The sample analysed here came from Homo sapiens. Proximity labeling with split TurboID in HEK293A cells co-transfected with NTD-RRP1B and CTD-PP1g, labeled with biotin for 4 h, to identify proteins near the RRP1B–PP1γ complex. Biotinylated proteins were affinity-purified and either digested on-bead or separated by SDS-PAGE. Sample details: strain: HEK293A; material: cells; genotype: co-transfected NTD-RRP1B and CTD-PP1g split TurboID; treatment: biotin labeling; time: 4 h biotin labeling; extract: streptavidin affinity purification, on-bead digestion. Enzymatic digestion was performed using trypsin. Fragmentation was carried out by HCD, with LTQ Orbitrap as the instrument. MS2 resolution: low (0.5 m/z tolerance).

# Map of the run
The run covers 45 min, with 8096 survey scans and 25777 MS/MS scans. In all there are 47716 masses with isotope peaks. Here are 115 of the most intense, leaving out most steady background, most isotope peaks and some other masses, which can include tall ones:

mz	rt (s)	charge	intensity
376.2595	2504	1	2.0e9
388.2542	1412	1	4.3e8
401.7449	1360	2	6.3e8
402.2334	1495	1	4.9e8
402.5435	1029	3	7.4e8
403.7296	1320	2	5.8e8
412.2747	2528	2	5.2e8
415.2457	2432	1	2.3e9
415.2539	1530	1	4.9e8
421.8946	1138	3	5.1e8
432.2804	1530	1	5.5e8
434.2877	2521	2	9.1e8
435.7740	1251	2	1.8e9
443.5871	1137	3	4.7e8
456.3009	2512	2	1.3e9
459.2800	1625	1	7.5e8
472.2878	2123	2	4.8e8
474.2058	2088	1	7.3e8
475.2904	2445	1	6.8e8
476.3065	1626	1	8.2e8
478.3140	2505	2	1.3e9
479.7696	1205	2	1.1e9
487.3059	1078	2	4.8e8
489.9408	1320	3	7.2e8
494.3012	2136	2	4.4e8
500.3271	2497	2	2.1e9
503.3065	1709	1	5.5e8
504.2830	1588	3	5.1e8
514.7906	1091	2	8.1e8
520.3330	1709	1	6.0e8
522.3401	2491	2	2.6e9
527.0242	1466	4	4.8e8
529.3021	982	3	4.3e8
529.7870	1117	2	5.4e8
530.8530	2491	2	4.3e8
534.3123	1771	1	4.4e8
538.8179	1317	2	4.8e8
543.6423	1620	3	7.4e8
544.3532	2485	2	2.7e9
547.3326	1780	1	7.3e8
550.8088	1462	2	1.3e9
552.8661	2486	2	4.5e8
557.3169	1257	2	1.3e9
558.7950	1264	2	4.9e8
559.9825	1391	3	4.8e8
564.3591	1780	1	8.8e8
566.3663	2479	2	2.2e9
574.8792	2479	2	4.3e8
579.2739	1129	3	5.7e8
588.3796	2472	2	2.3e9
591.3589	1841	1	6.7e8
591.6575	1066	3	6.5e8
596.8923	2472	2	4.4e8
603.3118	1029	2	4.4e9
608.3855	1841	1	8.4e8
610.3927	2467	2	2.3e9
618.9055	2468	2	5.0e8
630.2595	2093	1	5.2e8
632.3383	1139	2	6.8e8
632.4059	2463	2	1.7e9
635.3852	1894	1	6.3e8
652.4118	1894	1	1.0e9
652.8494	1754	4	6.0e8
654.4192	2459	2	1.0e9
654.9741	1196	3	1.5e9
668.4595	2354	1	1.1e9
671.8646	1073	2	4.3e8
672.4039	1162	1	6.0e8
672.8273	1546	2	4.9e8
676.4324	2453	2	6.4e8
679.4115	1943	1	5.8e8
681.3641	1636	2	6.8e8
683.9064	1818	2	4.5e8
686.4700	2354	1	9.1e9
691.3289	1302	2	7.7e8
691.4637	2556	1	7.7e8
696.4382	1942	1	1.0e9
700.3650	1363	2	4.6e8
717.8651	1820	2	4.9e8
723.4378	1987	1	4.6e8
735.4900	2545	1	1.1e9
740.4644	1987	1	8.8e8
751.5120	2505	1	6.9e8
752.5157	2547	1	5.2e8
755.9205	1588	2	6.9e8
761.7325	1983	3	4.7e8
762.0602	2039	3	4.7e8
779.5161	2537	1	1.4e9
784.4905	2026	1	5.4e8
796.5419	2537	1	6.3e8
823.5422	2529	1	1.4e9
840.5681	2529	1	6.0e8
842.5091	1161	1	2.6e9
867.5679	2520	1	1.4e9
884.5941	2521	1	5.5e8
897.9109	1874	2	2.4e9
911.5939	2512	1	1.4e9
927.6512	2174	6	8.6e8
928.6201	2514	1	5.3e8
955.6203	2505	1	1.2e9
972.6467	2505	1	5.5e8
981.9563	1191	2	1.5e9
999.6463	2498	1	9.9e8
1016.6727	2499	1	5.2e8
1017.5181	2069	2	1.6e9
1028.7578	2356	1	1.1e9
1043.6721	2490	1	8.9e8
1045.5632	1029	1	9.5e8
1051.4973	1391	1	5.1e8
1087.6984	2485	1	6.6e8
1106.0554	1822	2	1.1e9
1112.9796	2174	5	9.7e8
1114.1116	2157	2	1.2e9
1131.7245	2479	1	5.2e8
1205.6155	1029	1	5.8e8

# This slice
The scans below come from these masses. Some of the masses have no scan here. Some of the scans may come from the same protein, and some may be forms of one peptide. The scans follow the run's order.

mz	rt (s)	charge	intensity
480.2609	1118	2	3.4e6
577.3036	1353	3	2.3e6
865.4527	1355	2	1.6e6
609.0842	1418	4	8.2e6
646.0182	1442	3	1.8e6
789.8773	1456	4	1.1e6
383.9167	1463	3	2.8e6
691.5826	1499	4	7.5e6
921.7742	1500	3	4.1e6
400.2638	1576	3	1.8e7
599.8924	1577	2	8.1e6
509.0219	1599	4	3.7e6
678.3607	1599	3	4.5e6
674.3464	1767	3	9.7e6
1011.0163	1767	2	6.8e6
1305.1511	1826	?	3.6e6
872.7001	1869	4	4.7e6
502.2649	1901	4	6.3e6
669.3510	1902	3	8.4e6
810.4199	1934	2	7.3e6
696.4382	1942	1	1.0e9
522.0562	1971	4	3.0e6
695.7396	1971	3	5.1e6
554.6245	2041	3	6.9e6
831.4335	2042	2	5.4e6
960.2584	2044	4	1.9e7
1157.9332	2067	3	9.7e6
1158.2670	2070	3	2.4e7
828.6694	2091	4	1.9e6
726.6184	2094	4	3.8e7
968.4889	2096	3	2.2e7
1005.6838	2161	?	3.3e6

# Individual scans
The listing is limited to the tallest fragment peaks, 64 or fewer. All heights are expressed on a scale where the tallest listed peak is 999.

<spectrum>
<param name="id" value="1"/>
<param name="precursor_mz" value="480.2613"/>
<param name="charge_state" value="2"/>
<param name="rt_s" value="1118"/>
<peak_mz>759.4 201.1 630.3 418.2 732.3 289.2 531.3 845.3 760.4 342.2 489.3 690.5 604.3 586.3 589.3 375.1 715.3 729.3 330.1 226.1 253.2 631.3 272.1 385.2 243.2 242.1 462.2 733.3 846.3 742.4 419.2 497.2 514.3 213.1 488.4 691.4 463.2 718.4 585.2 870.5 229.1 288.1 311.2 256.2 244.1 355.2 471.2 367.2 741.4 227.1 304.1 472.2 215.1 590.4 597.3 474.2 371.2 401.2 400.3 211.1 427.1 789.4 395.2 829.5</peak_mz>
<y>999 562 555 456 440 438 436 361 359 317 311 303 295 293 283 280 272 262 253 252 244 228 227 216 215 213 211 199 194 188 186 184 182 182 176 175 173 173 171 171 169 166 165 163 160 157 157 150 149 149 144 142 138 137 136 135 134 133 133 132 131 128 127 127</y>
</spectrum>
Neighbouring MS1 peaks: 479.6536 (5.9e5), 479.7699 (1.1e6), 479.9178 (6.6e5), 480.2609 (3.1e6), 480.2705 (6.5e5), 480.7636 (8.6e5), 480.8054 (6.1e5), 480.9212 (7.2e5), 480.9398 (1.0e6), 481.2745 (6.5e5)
Plausible peptides:
1. ISAVS[Formyl]VAER (confidence 90%)
2. SIEVIENR (confidence 5%)
The fragments do not clearly separate these candidates.
Protein: ATP-dependent RNA helicase A (DHX9, Q08211)
Fragment annotation (best match): 201.1 -> b2; 272.1 -> b3; 304.1 -> y2; 371.2 -> b4; 375.1 -> y3; 471.2 -> precursor-H2O++; 474.2 -> y4; 585.2 -> b6; 589.3 -> y5; 590.4 -> y5 13C; 741.4 -> y7-H2O; 742.4 -> y7-NH3; 759.4 -> y7; 760.4 -> y7 13C; 829.5 -> y8-NH3

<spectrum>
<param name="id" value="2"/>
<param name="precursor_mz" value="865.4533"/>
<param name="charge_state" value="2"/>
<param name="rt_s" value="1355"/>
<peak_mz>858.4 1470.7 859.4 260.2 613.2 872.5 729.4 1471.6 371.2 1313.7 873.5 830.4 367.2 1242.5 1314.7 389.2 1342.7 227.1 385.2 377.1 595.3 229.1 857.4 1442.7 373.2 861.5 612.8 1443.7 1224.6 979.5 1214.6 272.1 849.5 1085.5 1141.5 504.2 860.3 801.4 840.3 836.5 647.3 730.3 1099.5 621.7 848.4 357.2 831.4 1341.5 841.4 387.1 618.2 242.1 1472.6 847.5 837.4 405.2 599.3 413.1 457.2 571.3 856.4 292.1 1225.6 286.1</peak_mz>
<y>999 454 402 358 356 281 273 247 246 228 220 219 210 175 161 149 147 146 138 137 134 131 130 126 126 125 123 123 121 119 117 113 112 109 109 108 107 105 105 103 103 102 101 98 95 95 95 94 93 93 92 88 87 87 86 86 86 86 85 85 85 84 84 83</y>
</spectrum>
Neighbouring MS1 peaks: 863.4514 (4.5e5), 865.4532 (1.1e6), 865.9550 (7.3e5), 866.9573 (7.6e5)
Plausible peptides:
1. ESRGSVLEPEGTVEIK (confidence 99%)
Protein: Acetyl-CoA carboxylase 1 (ACACA, Q13085)
Fragment annotation: 242.1 -> y2-H2O; 260.2 -> y2; 371.2 -> y3-H2O; 373.2 -> b3; 389.2 -> y3; 413.1 -> b4-NH3; 571.3 -> b11++ or y5-H2O; 599.3 -> b6-NH3; 729.4 -> b7; 730.3 -> b7 13C; 830.4 -> a8; 840.3 -> b8-H2O; 856.4 -> precursor-H2O++; 858.4 -> b8; 859.4 -> b8 13C; 872.5 -> y8; 1141.5 -> b11; 1214.6 -> a12; 1224.6 -> b12-H2O; 1242.5 -> b12; 1313.7 -> a13; 1341.5 -> b13; 1470.7 -> b14; 1471.6 -> b14 13C

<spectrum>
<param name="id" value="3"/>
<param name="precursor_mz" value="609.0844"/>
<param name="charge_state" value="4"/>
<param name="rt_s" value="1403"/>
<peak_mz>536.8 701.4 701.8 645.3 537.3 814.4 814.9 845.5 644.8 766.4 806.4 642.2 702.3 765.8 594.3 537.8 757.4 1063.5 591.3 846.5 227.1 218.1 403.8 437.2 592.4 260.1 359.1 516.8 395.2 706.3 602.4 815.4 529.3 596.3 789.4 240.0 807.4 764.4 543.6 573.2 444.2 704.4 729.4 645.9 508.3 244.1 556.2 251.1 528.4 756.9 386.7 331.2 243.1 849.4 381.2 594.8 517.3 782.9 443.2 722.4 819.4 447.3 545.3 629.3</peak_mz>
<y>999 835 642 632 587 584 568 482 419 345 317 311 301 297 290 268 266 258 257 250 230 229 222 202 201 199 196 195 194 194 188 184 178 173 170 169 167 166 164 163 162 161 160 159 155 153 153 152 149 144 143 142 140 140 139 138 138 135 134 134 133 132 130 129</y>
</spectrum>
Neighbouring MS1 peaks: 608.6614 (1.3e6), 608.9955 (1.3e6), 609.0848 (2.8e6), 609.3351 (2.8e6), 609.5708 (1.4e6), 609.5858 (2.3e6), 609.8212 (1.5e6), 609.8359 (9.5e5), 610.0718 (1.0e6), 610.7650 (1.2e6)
Plausible peptides:
1. KKIHNANPELTDGQIQAMLRR (confidence 99%)
Protein: Acetyl-CoA carboxylase 1 (ACACA, Q13085)
Fragment annotation: 331.2 -> y2; 403.8 -> b7++; 444.2 -> y3; 536.8 -> y9++; 573.2 -> b10++; 594.3 -> y10++; 645.3 -> y11++; 701.4 -> y12++; 765.8 -> y13++; 789.4 -> b7-NH3; 806.4 -> b7; 807.4 -> b7 13C; 814.4 -> y14++

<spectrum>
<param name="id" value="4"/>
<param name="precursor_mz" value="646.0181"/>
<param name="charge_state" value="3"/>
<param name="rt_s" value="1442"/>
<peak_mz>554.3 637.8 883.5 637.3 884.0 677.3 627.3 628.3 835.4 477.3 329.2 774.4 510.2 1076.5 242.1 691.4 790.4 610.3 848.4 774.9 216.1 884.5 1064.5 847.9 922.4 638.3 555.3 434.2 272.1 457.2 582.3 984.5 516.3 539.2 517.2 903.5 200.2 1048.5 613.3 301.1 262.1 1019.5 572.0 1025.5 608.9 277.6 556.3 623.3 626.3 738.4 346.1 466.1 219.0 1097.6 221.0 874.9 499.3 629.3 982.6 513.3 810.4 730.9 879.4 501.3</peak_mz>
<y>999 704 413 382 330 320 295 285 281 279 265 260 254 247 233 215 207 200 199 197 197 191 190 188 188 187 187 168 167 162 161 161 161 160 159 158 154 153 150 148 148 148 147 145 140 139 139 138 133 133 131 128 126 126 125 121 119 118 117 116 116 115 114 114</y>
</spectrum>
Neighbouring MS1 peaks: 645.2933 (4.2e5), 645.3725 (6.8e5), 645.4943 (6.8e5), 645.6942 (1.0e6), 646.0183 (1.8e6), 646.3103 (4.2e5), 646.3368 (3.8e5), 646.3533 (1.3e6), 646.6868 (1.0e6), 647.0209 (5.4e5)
Plausible peptides:
1. AVAFSEDGQKLITVSKDK (confidence 99%)
Protein: WD repeat-containing protein 55 (WDR55, Q9H6Y2)
Fragment annotation: 242.1 -> b3; 262.1 -> y2; 477.3 -> y4; 516.3 -> y9++; 608.9 -> y11++; 677.3 -> y6; 774.4 -> y14++ or b15++; 790.4 -> y7; 847.9 -> y15++; 883.5 -> y16++; 903.5 -> y8

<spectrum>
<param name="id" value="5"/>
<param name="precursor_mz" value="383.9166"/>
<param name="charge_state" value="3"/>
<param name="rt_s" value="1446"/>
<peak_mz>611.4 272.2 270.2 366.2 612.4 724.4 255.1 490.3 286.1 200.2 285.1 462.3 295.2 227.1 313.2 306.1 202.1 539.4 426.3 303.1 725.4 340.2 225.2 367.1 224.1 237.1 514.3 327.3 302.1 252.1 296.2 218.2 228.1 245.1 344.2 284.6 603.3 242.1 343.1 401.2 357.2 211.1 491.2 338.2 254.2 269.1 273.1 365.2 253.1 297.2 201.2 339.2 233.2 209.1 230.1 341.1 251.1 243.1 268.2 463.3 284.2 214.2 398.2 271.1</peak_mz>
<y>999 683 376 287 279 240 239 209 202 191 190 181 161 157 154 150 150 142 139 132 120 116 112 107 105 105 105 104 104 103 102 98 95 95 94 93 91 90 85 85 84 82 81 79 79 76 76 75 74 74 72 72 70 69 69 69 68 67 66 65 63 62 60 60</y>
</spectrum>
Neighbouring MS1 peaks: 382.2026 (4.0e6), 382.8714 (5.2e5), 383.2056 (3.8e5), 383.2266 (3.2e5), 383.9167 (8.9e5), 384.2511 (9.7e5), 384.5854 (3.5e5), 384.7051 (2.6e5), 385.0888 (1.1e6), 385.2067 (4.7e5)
Plausible peptides:
1. ILAKLPIEPR (confidence 99%)
Protein: ATP-dependent RNA helicase A (DHX9, Q08211)
Fragment annotation: 209.1 -> b2-H2O; 227.1 -> b2; 254.2 -> y2-H2O; 255.1 -> y2-NH3; 270.2 -> a3 or b5++; 272.2 -> y2; 306.1 -> y5++; 401.2 -> y3; 426.3 -> b4; 462.3 -> y8++; 514.3 -> y4; 539.4 -> b5; 611.4 -> y5; 612.4 -> y5 13C; 724.4 -> y6; 725.4 -> y6 13C

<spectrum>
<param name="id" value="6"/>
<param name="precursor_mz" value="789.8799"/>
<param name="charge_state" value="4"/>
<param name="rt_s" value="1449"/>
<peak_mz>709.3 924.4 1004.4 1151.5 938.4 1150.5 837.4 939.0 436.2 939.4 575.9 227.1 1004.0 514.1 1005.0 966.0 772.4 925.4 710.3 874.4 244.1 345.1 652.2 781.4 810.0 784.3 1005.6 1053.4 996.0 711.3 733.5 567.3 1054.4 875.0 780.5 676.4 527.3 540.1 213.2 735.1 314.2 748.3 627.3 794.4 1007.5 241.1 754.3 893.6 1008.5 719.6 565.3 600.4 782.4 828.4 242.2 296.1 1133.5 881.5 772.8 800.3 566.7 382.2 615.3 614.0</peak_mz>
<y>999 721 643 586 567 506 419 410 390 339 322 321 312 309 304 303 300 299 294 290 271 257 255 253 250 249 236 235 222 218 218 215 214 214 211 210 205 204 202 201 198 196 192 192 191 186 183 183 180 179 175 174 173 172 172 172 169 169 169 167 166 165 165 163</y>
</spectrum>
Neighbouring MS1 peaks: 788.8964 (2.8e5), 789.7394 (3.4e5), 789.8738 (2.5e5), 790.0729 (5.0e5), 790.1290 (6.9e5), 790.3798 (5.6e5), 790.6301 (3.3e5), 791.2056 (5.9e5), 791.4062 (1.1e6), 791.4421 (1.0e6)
Plausible peptides:
1. LERDLSNKKIYQEEEMPESGAGSEFNR (confidence 99%)
Protein: General transcription factor IIF subunit 1 (GTF2F1, P35269)
Fragment annotation: 314.2 -> b5++; 382.2 -> b3-NH3; 436.2 -> y3; 514.1 -> b4; 527.3 -> y10++; 565.3 -> y4; 575.9 -> y11++; 627.3 -> b5; 652.2 -> y5; 709.3 -> y6; 710.3 -> y6 13C; 780.5 -> y7; 828.4 -> b7; 837.4 -> y8; 874.4 -> b14++; 924.4 -> y9; 925.4 -> y9 13C; 939.0 -> b15++; 1004.4 -> b16++; 1053.4 -> y10; 1150.5 -> y11; 1151.5 -> b19-H2O++

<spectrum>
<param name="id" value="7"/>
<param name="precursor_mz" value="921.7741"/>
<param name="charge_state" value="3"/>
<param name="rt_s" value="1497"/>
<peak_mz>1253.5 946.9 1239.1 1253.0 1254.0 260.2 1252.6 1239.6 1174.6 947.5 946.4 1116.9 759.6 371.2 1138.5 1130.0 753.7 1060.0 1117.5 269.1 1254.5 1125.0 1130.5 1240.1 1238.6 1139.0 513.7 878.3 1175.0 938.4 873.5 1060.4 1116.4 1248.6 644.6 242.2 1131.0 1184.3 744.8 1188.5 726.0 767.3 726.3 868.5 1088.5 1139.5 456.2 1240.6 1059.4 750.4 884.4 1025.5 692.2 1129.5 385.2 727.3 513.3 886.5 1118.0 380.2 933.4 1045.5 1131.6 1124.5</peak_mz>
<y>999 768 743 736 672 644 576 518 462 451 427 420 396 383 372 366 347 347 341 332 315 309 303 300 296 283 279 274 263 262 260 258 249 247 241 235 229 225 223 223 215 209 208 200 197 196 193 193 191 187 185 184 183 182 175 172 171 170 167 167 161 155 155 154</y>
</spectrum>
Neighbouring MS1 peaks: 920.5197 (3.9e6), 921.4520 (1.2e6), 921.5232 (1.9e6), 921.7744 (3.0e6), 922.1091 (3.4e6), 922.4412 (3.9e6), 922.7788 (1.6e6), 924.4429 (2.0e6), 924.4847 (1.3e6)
Plausible peptides:
1. HMEMYADRESRGSVLEPEGTVEIK (confidence 90%)
Protein: Acetyl-CoA carboxylase 1 (ACACA, Q13085)
Fragment annotation: 242.2 -> y2-H2O; 260.2 -> y2; 269.1 -> b2; 380.2 -> b3-H2O; 692.2 -> b5; 726.0 -> b19+++; 759.6 -> b20+++; 878.3 -> b7; 946.9 -> b16++; 1059.4 -> b18++; 1129.5 -> b20-H2O++; 1138.5 -> b20++; 1188.5 -> b21++; 1248.6 -> y22++; 1253.0 -> b22++

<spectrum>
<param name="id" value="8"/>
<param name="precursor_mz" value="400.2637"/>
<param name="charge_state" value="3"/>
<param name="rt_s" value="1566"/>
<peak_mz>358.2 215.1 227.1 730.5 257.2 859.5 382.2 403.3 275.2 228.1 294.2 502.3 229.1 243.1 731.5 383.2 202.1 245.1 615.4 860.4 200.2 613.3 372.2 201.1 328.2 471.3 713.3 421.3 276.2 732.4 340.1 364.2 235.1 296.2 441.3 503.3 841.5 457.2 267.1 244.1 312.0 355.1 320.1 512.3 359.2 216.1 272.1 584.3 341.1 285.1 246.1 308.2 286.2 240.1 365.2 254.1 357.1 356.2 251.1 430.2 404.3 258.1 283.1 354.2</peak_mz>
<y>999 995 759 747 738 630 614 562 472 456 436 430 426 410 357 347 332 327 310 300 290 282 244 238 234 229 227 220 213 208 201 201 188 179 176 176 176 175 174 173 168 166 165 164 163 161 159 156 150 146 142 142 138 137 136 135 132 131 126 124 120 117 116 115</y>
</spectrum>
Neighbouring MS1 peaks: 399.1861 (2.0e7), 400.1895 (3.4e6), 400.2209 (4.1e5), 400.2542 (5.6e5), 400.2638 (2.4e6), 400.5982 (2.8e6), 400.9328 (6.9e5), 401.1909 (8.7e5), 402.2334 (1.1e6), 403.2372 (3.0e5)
Plausible peptides:
1. LLLEDLVKKK (confidence 99%)
Protein: Acetyl-CoA carboxylase 1 (ACACA, Q13085)
Fragment annotation: 202.1 -> y3++; 227.1 -> b2; 257.2 -> y2-H2O; 275.2 -> y2; 308.2 -> y5++; 403.3 -> y3; 404.3 -> y3 13C; 430.2 -> y7++; 441.3 -> a4; 502.3 -> y4; 503.3 -> y4 13C; 584.3 -> b5; 615.4 -> y5; 730.5 -> y6; 731.5 -> y6 13C; 859.5 -> y7; 860.4 -> y7 13C

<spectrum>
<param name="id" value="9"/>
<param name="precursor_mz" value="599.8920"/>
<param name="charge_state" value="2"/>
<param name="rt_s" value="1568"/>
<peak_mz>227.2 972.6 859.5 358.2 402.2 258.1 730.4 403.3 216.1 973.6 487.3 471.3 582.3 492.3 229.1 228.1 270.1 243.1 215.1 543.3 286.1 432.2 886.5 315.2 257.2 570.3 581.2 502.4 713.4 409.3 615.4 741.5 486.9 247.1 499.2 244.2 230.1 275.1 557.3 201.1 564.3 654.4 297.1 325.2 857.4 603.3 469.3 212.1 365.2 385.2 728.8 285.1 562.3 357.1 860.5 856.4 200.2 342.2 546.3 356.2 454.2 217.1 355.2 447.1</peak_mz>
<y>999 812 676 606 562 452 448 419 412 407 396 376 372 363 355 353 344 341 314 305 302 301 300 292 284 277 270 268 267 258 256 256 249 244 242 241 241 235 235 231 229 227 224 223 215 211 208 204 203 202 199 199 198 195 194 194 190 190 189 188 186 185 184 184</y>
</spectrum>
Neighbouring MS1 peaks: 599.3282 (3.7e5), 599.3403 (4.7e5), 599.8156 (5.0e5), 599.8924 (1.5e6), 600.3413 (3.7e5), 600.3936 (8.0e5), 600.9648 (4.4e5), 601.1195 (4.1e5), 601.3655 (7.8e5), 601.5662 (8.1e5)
Same neutral mass as scan 8, at another charge and at about the same time. Recurring here: that scan's b2, y2, y4, y5, y6 and y7.
Plausible peptides:
1. LLLEDLVKKK (confidence 99%)
Protein: Acetyl-CoA carboxylase 1 (ACACA, Q13085)
Fragment annotation: 227.2 -> b2; 257.2 -> y2-H2O; 275.1 -> y2; 469.3 -> b4; 487.3 -> y8++; 502.4 -> y4; 543.3 -> y9++; 615.4 -> y5; 713.4 -> y6-NH3; 730.4 -> y6; 859.5 -> y7; 860.5 -> y7 13C; 972.6 -> y8; 973.6 -> y8 13C

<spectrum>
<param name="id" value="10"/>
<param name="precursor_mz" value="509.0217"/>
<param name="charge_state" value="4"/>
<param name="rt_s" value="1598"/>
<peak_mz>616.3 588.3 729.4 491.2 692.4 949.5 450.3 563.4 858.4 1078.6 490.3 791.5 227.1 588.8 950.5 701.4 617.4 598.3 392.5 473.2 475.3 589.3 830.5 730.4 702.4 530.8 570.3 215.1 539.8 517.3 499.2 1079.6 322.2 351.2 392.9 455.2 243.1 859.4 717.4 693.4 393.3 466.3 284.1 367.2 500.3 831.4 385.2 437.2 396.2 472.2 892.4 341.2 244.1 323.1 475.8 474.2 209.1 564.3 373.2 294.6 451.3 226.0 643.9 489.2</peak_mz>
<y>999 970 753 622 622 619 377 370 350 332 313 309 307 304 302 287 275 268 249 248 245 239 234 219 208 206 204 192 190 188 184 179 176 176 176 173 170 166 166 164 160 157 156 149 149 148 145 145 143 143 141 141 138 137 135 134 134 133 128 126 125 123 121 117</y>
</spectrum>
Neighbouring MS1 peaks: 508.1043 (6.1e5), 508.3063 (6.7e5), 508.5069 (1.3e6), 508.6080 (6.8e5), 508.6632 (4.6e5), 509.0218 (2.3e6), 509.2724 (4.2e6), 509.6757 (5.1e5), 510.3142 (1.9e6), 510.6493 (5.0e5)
Relative to scan 2, this peptide measures about 303.17 Da heavier. Recurring here: scan 2's b3, b7 and b8. Moved by the same mass: scan 2's y2 to 563.4 (y4 here), y3 to 692.4 (y5 here).
Plausible peptides:
1. ESRGSVLEPEGTVEIKFR (confidence 99%)
Protein: Acetyl-CoA carboxylase 1 (ACACA, Q13085)
Fragment annotation: 322.2 -> y2; 373.2 -> b3; 392.9 -> y10+++; 396.2 -> y6++; 450.3 -> y3; 451.3 -> y3 13C; 475.3 -> y8++; 489.2 -> a5; 499.2 -> b5-H2O; 517.3 -> b5; 539.8 -> y9++; 563.4 -> y4; 564.3 -> y4 13C; 588.3 -> y10++; 598.3 -> b6-H2O; 616.3 -> b6; 617.4 -> b6 13C; 692.4 -> y5; 693.4 -> y5 13C; 729.4 -> b7; 730.4 -> b7 13C; 791.5 -> y6; 830.5 -> a8; 858.4 -> b8; 859.4 -> b8 13C; 892.4 -> y7; 949.5 -> y8; 950.5 -> y8 13C; 1078.6 -> y9; 1079.6 -> y9 13C

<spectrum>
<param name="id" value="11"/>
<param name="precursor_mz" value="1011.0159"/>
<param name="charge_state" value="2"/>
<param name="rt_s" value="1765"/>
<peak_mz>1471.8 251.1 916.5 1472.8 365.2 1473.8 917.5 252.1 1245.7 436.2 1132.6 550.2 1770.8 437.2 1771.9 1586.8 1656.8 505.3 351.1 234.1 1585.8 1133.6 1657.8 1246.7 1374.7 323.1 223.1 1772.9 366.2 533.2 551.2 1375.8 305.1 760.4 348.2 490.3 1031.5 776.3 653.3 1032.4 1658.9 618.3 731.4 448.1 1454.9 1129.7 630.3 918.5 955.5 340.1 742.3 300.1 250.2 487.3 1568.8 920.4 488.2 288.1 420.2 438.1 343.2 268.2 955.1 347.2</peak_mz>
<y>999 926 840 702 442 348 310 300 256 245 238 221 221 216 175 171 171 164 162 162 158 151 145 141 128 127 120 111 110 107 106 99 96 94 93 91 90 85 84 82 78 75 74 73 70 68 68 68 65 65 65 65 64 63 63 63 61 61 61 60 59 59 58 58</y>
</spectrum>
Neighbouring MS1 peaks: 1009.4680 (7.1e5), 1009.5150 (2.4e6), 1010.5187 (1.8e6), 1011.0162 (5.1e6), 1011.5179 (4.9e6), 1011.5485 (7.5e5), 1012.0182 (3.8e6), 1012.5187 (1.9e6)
Plausible peptides:
1. IHNANPELTDGQIQAMLR (confidence 99%)
Protein: Acetyl-CoA carboxylase 1 (ACACA, Q13085)
Fragment annotation: 223.1 -> a2; 234.1 -> b2-NH3; 251.1 -> b2; 288.1 -> y2; 347.2 -> b3-H2O; 348.2 -> b3-NH3; 365.2 -> b3; 366.2 -> b3 13C; 436.2 -> b4; 490.3 -> y4; 533.2 -> b5-NH3; 550.2 -> b5; 551.2 -> b5 13C; 618.3 -> y5; 630.3 -> b6-NH3; 731.4 -> y6; 776.3 -> b7; 916.5 -> y8; 917.5 -> y8 13C; 1031.5 -> y9; 1132.6 -> y10; 1133.6 -> y10 13C; 1245.7 -> y11; 1246.7 -> y11 13C; 1374.7 -> y12; 1375.8 -> y12 13C; 1471.8 -> y13; 1472.8 -> y13 13C; 1568.8 -> y14-NH3; 1585.8 -> y14; 1586.8 -> y14 13C; 1656.8 -> y15; 1657.8 -> y15 13C; 1770.8 -> y16; 1771.9 -> y16 13C

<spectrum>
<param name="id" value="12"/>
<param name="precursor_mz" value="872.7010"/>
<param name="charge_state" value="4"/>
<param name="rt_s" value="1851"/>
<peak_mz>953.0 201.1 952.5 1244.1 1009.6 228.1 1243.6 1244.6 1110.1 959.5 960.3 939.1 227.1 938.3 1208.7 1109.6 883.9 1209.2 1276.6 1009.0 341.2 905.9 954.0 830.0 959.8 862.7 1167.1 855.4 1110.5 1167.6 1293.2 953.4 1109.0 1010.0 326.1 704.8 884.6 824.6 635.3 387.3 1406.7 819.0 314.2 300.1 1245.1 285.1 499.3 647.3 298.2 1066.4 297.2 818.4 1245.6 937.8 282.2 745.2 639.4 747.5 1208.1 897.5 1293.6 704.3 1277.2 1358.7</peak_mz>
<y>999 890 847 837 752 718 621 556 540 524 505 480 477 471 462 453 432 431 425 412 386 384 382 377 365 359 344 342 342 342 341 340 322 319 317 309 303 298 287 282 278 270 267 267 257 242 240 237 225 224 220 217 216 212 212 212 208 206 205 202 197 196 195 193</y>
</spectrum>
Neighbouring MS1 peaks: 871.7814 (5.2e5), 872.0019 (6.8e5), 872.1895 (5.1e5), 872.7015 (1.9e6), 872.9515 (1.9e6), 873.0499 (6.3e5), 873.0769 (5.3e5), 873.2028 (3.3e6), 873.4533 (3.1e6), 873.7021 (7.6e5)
Plausible peptides:
1. SLVQANPEVAM[Oxidation]DSIIHMTQHISPTQRAEVIR (confidence 98%)
Protein: Acetyl-CoA carboxylase 1 (ACACA, Q13085)
Fragment annotation: 201.1 -> b2; 282.2 -> b3-H2O; 300.1 -> b3; 387.3 -> y3; 499.3 -> b5; 635.3 -> y11++ or y16+++; 818.4 -> y14++; 883.9 -> y15++ or y23+++; 938.3 -> b9; 952.5 -> y16++; 959.5 -> y25+++; 1009.0 -> y17++; 1009.6 -> b10; 1109.0 -> y19++; 1110.1 -> b20++; 1167.1 -> y20++ or b21++; 1358.7 -> b13; 1406.7 -> y12

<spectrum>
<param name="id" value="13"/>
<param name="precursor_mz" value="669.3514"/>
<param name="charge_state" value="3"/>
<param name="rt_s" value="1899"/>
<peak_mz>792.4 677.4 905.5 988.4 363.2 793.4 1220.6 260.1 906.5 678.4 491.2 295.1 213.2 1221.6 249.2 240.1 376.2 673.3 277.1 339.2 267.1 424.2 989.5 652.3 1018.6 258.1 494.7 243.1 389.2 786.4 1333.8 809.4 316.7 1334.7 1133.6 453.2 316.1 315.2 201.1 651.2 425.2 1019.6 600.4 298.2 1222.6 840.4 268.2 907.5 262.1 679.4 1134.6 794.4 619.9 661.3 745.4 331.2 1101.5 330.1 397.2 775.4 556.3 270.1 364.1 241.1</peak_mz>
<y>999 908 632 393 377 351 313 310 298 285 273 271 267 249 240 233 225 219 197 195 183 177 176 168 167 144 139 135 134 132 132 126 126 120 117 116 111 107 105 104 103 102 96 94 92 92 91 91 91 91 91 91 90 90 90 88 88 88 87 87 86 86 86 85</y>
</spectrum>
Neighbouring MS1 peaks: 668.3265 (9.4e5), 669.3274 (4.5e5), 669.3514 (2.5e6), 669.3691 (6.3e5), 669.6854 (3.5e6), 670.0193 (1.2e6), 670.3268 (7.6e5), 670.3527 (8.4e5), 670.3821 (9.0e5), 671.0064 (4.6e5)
Plausible peptides:
1. MQEKGVISDILDWKTSR (confidence 99%)
Protein: Acetyl-CoA carboxylase 1 (ACACA, Q13085)
Fragment annotation: 260.1 -> b2; 262.1 -> y2; 339.2 -> y5++; 363.2 -> y3; 364.1 -> y3 13C; 389.2 -> b3; 453.2 -> y7++; 491.2 -> y4; 494.7 -> b9++; 556.3 -> b5-H2O; 673.3 -> b6; 677.4 -> y5; 678.4 -> y5 13C; 745.4 -> y13++; 775.4 -> y6-NH3; 786.4 -> b7; 792.4 -> y6; 793.4 -> y6 13C; 809.4 -> y14++; 905.5 -> y7; 906.5 -> y7 13C; 988.4 -> b9; 989.5 -> b9 13C; 1018.6 -> y8; 1019.6 -> y8 13C; 1101.5 -> b10; 1133.6 -> y9; 1134.6 -> y9 13C; 1220.6 -> y10; 1221.6 -> y10 13C; 1333.8 -> y11; 1334.7 -> y11 13C

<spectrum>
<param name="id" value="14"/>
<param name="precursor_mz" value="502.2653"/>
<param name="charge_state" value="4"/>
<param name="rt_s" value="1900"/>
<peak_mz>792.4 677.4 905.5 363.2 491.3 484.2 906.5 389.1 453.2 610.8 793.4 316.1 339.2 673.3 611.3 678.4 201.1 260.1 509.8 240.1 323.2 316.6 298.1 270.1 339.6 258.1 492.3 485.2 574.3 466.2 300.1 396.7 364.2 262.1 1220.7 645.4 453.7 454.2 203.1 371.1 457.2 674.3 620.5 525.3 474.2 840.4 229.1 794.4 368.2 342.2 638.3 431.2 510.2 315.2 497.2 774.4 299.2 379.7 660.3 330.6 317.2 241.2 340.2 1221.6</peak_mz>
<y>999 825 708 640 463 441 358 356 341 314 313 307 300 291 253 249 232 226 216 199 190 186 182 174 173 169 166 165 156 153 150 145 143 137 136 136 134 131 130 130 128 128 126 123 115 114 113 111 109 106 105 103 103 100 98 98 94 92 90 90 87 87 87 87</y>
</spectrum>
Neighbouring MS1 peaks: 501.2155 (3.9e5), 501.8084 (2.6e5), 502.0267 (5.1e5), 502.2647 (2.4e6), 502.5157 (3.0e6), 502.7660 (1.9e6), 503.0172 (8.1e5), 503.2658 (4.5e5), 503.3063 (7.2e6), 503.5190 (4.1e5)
The same neutral mass as scan 13, at another charge and at about the same time. The peaks in common include that scan's y3, y4, y5, y5++, y6, y7, y7++ and y10.
Plausible peptides:
1. MQEKGVISDILDWKTSR (confidence 99%)
Protein: Acetyl-CoA carboxylase 1 (ACACA, Q13085)
Fragment annotation: 260.1 -> b2; 262.1 -> y2; 339.2 -> y5++; 363.2 -> y3; 364.2 -> y3 13C; 371.1 -> b3-H2O; 389.1 -> b3; 396.7 -> y6++; 453.2 -> y7++; 474.2 -> y4-NH3; 491.3 -> y4; 492.3 -> y4 13C; 509.8 -> y8++; 574.3 -> b5; 610.8 -> y10++; 645.4 -> a6; 660.3 -> y5-NH3; 673.3 -> b6; 674.3 -> b6 13C; 677.4 -> y5; 678.4 -> y5 13C; 792.4 -> y6; 793.4 -> y6 13C; 905.5 -> y7; 906.5 -> y7 13C; 1220.7 -> y10; 1221.6 -> y10 13C

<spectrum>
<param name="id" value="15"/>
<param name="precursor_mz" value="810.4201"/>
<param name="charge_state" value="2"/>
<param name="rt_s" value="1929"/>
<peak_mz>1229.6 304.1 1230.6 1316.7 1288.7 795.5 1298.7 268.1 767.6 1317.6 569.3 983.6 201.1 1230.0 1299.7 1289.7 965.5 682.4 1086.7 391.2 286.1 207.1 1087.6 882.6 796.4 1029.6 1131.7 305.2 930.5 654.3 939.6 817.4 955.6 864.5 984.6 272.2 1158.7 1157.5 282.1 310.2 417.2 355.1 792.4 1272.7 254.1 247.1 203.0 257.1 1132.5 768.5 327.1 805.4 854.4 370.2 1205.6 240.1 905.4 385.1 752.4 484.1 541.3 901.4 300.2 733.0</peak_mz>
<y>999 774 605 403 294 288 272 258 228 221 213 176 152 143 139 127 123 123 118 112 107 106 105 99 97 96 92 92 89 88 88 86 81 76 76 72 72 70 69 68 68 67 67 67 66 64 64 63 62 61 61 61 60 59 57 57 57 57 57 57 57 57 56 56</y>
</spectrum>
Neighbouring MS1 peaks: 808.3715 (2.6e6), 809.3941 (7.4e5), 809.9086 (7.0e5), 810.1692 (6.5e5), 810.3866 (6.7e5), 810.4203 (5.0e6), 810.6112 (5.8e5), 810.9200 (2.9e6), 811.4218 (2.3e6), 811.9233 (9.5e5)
Plausible peptides:
1. AEVIRILSTMDSPST (confidence 99%)
Protein: Acetyl-CoA carboxylase 1 (ACACA, Q13085)
Fragment annotation: 201.1 -> b2; 207.1 -> y2; 272.2 -> a3; 282.1 -> b3-H2O; 286.1 -> y3-H2O; 300.2 -> b3; 304.1 -> y3; 385.1 -> a4; 391.2 -> y4; 541.3 -> a5; 569.3 -> b5; 654.3 -> a6; 682.4 -> b6; 795.5 -> b7; 796.4 -> b7 13C; 864.5 -> b8-H2O; 882.6 -> b8; 955.6 -> a9; 965.5 -> b9-H2O; 983.6 -> b9; 984.6 -> b9 13C; 1086.7 -> a10; 1229.6 -> b11; 1288.7 -> a12; 1298.7 -> b12-H2O; 1316.7 -> b12; 1317.6 -> b12 13C

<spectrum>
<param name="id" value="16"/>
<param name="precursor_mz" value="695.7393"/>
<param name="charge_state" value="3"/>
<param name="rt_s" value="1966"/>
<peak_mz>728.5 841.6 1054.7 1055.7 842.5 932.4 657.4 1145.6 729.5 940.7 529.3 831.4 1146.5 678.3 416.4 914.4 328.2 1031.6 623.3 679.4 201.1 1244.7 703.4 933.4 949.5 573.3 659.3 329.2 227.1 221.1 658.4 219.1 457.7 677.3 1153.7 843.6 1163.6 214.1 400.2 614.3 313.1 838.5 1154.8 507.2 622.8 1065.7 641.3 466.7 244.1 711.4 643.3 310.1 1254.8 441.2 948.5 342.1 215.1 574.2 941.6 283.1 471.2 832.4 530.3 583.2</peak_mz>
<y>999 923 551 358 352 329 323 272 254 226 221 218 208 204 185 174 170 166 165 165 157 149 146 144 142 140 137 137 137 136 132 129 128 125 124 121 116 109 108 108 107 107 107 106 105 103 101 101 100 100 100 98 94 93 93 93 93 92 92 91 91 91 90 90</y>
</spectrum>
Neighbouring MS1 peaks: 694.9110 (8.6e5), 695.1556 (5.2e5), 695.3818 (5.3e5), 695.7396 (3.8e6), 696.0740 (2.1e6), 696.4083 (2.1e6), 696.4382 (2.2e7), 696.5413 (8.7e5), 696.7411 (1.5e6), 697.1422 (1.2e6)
Plausible peptides:
1. KTGLSSEQTVNVLAQILKR (confidence 99%)
Protein: General transcription factor IIF subunit 1 (GTF2F1, P35269)
Fragment annotation: 244.1 -> b5++; 400.2 -> b4; 416.4 -> y3 or b8++; 457.7 -> b9-H2O++; 466.7 -> b9++; 507.2 -> b10-H2O++; 529.3 -> y4; 530.3 -> y4 13C; 573.3 -> b11++; 622.8 -> b12++; 657.4 -> y5; 658.4 -> y5 13C; 703.4 -> b7; 711.4 -> y6-NH3; 728.5 -> y6; 729.5 -> y6 13C; 831.4 -> b8; 832.4 -> b8 13C; 841.6 -> y7; 842.5 -> y7 13C; 914.4 -> b9-H2O; 932.4 -> b9; 933.4 -> b9 13C; 940.7 -> y8; 941.6 -> y8 13C; 1031.6 -> b10; 1054.7 -> y9; 1055.7 -> y9 13C; 1145.6 -> b11; 1146.5 -> b11 13C; 1153.7 -> y10; 1154.8 -> y10 13C; 1244.7 -> b12; 1254.8 -> y11

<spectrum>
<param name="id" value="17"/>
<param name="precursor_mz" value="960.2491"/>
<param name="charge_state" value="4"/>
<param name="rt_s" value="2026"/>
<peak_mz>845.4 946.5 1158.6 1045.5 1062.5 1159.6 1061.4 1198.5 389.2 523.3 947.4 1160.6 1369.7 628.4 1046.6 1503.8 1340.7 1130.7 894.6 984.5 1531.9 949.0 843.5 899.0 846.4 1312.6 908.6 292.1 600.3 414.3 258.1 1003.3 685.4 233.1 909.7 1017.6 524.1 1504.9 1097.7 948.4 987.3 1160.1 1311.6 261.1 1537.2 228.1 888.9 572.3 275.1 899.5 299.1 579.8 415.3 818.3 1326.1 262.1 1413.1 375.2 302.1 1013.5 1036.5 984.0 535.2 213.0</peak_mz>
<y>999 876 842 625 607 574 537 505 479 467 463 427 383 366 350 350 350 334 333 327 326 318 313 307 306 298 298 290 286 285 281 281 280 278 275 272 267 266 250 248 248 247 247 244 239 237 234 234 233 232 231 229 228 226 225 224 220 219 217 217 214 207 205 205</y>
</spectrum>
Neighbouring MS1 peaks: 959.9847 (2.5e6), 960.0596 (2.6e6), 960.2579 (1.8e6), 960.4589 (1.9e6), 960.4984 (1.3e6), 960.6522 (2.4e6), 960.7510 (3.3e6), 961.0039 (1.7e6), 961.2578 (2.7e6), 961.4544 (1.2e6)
Plausible peptides:
1. LKEREEFLIPIYHQVAVQFADLHDTPGRMQEK (confidence 99%)
Protein: Acetyl-CoA carboxylase 1 (ACACA, Q13085)
Fragment annotation: 258.1 -> y2-H2O; 523.3 -> b8++; 535.2 -> y4; 579.8 -> b9++; 628.4 -> b10++ or a5; 685.4 -> b11++; 843.5 -> b21+++; 845.4 -> y7; 846.4 -> y7 13C; 899.0 -> b14++; 946.5 -> y8; 947.4 -> y8 13C; 949.0 -> b15++; 984.5 -> b16++; 1017.6 -> a8; 1045.5 -> b8; 1046.6 -> b8 13C; 1061.4 -> y9; 1097.7 -> b18++; 1158.6 -> b9; 1159.6 -> b9 13C; 1198.5 -> y10; 1311.6 -> y11; 1340.7 -> y23++; 1531.9 -> b12

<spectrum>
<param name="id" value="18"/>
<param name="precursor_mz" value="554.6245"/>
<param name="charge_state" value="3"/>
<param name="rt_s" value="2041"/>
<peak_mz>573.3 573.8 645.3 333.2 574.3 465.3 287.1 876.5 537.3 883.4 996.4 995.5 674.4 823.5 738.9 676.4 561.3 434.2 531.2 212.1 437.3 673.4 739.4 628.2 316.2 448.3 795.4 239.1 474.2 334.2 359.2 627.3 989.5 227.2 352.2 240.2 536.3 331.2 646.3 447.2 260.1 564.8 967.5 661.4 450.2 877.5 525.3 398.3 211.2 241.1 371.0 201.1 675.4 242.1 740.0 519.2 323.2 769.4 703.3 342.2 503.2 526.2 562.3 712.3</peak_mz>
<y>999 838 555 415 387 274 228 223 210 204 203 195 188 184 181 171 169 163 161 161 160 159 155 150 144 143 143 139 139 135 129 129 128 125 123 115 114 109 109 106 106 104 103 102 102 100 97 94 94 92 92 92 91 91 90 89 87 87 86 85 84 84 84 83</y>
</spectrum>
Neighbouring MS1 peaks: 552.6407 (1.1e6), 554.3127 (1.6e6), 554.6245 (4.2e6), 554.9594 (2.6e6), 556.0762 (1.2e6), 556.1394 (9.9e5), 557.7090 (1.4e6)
Against scan 14, the neutral mass is about 344.18 Da lighter. Shared peaks include scan 14's b2 and b6. Shifted by that mass: scan 14's y5 to 333.2 (y2 here), y6 to 448.3 (y3 here), y7 to 561.3 (y4 here), y10 to 876.5 (y7 here).
Plausible peptides:
1. MQEKGVISDILDWK (confidence 99%)
Protein: Acetyl-CoA carboxylase 1 (ACACA, Q13085)
Fragment annotation: 260.1 -> b2; 316.2 -> y2-NH3; 333.2 -> y2; 437.3 -> b8++; 448.3 -> y3; 561.3 -> y4; 562.3 -> y4 13C; 573.3 -> y10++; 673.4 -> b6; 674.4 -> y5; 675.4 -> y5 13C; 876.5 -> y7; 877.5 -> y7 13C; 989.5 -> y8

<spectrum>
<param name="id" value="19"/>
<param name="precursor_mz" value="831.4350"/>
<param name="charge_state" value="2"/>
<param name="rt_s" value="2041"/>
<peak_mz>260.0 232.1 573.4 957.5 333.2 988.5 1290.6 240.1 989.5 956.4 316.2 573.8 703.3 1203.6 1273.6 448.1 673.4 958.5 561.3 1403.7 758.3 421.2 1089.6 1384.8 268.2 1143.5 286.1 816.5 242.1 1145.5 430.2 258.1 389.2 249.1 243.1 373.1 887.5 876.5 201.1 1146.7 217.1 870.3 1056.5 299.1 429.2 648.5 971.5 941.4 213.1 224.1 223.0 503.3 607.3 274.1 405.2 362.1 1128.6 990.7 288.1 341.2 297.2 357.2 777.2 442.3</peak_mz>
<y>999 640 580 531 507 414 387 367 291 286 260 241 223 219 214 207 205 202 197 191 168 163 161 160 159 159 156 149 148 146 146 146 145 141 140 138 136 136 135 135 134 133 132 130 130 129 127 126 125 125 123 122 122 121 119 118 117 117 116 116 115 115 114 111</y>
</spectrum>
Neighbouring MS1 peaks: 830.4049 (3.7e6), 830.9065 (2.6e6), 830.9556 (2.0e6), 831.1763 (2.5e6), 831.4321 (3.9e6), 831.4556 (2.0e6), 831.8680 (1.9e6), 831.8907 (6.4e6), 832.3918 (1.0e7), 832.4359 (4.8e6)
The same neutral mass as scan 18, at another charge and at about the same time. The peaks in common include scan 18's b2, b6, y2, y3, y4, y7 and y10++.
Plausible peptides:
1. MQEKGVISDILDWK (confidence 99%)
Protein: Acetyl-CoA carboxylase 1 (ACACA, Q13085)
Fragment annotation: 232.1 -> a2; 242.1 -> b2-H2O; 260.0 -> b2; 316.2 -> y2-NH3; 333.2 -> y2; 389.2 -> b3; 448.1 -> y3; 561.3 -> y4; 573.4 -> y10++; 673.4 -> b6; 876.5 -> y7; 971.5 -> y8-H2O or b9-NH3; 988.5 -> b9; 1128.6 -> y10-NH3; 1145.5 -> y10; 1273.6 -> y11; 1384.8 -> y12-H2O

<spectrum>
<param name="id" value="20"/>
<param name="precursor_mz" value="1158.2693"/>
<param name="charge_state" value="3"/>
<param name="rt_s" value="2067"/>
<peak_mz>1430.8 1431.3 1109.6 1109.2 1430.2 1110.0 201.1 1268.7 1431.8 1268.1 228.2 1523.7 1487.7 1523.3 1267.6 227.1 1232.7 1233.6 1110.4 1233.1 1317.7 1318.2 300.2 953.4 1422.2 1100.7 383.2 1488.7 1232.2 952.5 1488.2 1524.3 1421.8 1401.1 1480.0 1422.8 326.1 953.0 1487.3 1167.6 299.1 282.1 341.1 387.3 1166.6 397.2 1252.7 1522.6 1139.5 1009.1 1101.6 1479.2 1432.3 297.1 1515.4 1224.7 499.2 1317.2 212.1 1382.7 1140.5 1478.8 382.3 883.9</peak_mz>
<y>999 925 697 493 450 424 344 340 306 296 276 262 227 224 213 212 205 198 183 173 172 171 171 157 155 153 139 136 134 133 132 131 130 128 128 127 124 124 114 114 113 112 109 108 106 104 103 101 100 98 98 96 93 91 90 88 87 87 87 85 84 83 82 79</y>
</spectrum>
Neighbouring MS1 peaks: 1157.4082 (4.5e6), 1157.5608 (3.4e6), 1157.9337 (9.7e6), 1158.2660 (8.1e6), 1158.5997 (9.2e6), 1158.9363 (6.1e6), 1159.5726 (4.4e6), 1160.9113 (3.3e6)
Plausible peptides:
1. SLVQANPEVAMDSIIHMTQHISPTQRAEVIR at M+1 (confidence 95%)
Protein: Acetyl-CoA carboxylase 1 (ACACA, Q13085)
Fragment annotation: 201.1 -> b2; 282.1 -> b3-H2O; 300.2 -> b3; 387.3 -> y3; 499.2 -> b5; 883.9 -> y15++; 952.5 -> y16++; 1009.1 -> y17++; 1109.6 -> y19++; 1166.6 -> y20++; 1232.2 -> y21++; 1252.7 -> y11-NH3; 1268.1 -> y22++; 1317.7 -> y23++; 1430.2 -> y25++; 1487.7 -> y26++; 1523.3 -> y27++

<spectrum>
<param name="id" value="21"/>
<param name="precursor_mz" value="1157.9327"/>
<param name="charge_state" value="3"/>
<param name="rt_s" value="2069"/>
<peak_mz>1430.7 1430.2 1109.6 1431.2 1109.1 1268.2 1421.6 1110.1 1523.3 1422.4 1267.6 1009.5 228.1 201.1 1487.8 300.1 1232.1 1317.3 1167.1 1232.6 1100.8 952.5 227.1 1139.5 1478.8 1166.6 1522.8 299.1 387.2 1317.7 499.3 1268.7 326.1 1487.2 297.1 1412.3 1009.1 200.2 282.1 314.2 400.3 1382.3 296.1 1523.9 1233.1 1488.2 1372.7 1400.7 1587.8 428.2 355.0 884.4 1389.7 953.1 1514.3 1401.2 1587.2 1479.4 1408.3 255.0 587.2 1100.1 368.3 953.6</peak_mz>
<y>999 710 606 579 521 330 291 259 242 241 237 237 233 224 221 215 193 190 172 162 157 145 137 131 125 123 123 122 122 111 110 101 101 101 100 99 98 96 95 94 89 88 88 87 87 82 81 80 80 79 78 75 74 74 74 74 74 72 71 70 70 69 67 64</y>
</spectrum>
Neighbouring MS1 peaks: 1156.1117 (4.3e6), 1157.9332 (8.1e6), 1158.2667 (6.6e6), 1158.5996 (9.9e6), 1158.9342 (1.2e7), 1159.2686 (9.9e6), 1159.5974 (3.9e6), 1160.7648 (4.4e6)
Relative to scan 12, the neutral mass is about 16.00 Da lighter. Shared peaks include scan 12's b2, b3, b5, b10, y3, y16++, y17++ and y19++.
Plausible peptides:
1. SLVQANPEVAMDSIIHMTQHISPTQRAEVIR (confidence 99%)
Protein: Acetyl-CoA carboxylase 1 (ACACA, Q13085)
Fragment annotation: 201.1 -> b2; 282.1 -> b3-H2O; 300.1 -> b3; 387.2 -> y3; 400.3 -> a4; 428.2 -> b4; 499.3 -> b5; 587.2 -> y5; 884.4 -> y15++; 952.5 -> y16++; 1009.1 -> y17++; 1009.5 -> b10; 1109.1 -> y19++; 1139.5 -> y10-NH3; 1166.6 -> y20++; 1232.1 -> y21++; 1267.6 -> y22++; 1317.3 -> y23++; 1372.7 -> y24-H2O++; 1389.7 -> y12-NH3; 1430.7 -> y25++; 1487.2 -> y26++; 1522.8 -> y27++; 1587.2 -> y28++

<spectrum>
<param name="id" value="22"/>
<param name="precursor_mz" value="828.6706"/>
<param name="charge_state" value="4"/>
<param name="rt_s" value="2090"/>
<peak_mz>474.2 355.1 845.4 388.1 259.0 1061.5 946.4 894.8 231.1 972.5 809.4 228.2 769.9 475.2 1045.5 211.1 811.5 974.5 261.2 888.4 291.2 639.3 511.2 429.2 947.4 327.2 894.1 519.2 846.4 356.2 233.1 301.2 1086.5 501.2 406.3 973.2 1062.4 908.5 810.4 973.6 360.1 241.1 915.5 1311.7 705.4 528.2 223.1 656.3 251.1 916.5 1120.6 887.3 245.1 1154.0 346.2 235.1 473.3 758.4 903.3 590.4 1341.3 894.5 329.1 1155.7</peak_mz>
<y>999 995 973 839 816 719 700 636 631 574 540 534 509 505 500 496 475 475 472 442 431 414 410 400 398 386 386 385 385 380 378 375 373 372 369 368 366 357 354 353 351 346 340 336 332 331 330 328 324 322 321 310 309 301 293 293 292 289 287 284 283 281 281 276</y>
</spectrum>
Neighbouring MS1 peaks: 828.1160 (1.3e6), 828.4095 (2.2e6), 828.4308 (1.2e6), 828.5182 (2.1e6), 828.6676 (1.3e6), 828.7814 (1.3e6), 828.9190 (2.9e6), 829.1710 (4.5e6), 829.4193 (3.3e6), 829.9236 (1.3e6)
Compared with scan 17, this peptide measures about 526.31 Da lighter. The peaks in common include that scan's y7, y8, y9 and y11. Shifted by that mass: that scan's b8 to 519.2 (b4 here).
Plausible peptides:
1. EEFLIPIYHQVAVQFADLHDTPGRMQEK (confidence 90%)
Protein: Acetyl-CoA carboxylase 1 (ACACA, Q13085)
Fragment annotation: 231.1 -> a2; 259.0 -> b2; 346.2 -> y5++; 406.3 -> b3; 519.2 -> b4; 769.9 -> y20+++; 845.4 -> y7; 846.4 -> y7 13C; 887.3 -> y15++; 894.5 -> y23+++; 946.4 -> y8; 947.4 -> y8 13C; 1061.5 -> y9; 1062.4 -> y9 13C; 1154.0 -> y20++; 1311.7 -> y11

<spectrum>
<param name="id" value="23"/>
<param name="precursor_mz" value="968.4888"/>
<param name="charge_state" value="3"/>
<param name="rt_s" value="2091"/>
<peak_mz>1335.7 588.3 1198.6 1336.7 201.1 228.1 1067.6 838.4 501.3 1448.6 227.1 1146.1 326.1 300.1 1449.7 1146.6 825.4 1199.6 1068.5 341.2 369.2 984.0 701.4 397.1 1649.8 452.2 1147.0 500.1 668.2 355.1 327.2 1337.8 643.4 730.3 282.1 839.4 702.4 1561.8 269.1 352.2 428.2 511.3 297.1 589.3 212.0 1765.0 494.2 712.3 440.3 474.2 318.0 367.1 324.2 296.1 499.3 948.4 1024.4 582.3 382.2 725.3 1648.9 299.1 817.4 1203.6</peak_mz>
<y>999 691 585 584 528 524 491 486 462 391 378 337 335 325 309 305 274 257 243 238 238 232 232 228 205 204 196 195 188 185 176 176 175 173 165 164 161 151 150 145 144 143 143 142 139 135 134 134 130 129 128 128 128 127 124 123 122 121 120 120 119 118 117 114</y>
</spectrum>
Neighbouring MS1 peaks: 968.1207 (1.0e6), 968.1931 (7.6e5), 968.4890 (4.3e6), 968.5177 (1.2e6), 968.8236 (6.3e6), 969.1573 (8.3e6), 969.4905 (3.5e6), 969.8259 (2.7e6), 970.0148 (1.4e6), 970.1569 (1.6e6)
Relative to scan 21, this peptide measures about 568.33 Da lighter. The peaks in common include that scan's b2, b3, b4 and b5. Moved by the same mass, divided by the ion's charge: that scan's y16++ to 668.2 (y11++ here), y19++ to 825.4 (y14++ here), y25++ to 1146.1 (y20++ here).
Plausible peptides:
1. SLVQANPEVAMDSIIHMTQHISPTQR (confidence 99%)
Protein: Acetyl-CoA carboxylase 1 (ACACA, Q13085)
Fragment annotation: 201.1 -> b2; 282.1 -> b3-H2O; 300.1 -> b3; 428.2 -> b4; 499.3 -> b5; 501.3 -> y4; 588.3 -> y5; 589.3 -> y5 13C; 668.2 -> y11++; 701.4 -> y6; 825.4 -> y14++; 838.4 -> y7; 948.4 -> y16++ or y8-H2O; 1067.6 -> y9; 1068.5 -> y9 13C; 1146.1 -> y20++; 1198.6 -> y10; 1199.6 -> y10 13C; 1203.6 -> y21++; 1335.7 -> y11; 1336.7 -> y11 13C; 1448.6 -> y12; 1449.7 -> y12 13C; 1561.8 -> y13; 1648.9 -> y14

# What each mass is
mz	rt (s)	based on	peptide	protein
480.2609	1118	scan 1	ISAVS[Formyl]VAER	DHX9
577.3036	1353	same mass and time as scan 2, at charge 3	ESRGSVLEPEGTVEIK	ACACA
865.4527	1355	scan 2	ESRGSVLEPEGTVEIK	ACACA
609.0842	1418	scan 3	KKIHNANPELTDGQIQAMLRR	ACACA
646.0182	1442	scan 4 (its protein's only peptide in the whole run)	AVAFSEDGQKLITVSKDK	WDR55 (rests on one peptide)
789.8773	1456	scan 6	LERDLSNKKIYQEEEMPESGAGSEFNR	GTF2F1
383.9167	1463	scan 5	ILAKLPIEPR	DHX9
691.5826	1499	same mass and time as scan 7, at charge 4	HMEMYADRESRGSVLEPEGTVEIK	ACACA
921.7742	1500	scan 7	HMEMYADRESRGSVLEPEGTVEIK	ACACA
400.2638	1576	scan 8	LLLEDLVKKK	ACACA
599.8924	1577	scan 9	LLLEDLVKKK	ACACA
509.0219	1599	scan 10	ESRGSVLEPEGTVEIKFR	ACACA
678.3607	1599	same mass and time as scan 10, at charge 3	ESRGSVLEPEGTVEIKFR	ACACA
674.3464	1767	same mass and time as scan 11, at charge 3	IHNANPELTDGQIQAMLR	ACACA
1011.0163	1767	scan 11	IHNANPELTDGQIQAMLR	ACACA
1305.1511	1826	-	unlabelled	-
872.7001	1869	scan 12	SLVQANPEVAM[Oxidation]DSIIHMTQHISPTQRAEVIR	ACACA
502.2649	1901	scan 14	MQEKGVISDILDWKTSR	ACACA
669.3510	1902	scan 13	MQEKGVISDILDWKTSR	ACACA
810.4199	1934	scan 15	AEVIRILSTMDSPST	ACACA
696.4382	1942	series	probably an ethoxylated polymer, one of a series 44.026 Da apart in neutral mass	-
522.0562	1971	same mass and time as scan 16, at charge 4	KTGLSSEQTVNVLAQILKR	GTF2F1
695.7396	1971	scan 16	KTGLSSEQTVNVLAQILKR	GTF2F1
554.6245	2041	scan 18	MQEKGVISDILDWK	ACACA
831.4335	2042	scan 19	MQEKGVISDILDWK	ACACA
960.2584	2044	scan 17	LKEREEFLIPIYHQVAVQFADLHDTPGRMQEK	ACACA
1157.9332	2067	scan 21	SLVQANPEVAMDSIIHMTQHISPTQRAEVIR	ACACA
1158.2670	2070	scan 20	SLVQANPEVAMDSIIHMTQHISPTQRAEVIR at M+1	ACACA
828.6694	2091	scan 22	EEFLIPIYHQVAVQFADLHDTPGRMQEK	ACACA
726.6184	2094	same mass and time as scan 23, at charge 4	SLVQANPEVAMDSIIHMTQHISPTQR	ACACA
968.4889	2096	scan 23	SLVQANPEVAMDSIIHMTQHISPTQR	ACACA
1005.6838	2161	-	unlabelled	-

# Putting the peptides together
- Scans 1 and 5: 2 peptides of ATP-dependent RNA helicase A (DHX9, Q08211). These scans cover residues 448-456 and 854-863 of its 1270 residues.
- Scans 2, 3, 7, 8, 9, 10, 11, 12, 13, 14, 15, 17, 18, 19, 20, 21, 22 and 23: 13 peptides of Acetyl-CoA carboxylase 1 (ACACA, Q13085). These scans cover residues 2104-2129, 2168-2212, 2222-2250 and 2306-2346 of its 2346 residues.
- Scans 6 and 16: 2 peptides of General transcription factor IIF subunit 1 (GTF2F1, P35269). These scans cover residues 47-73 and 481-499 of its 517 residues.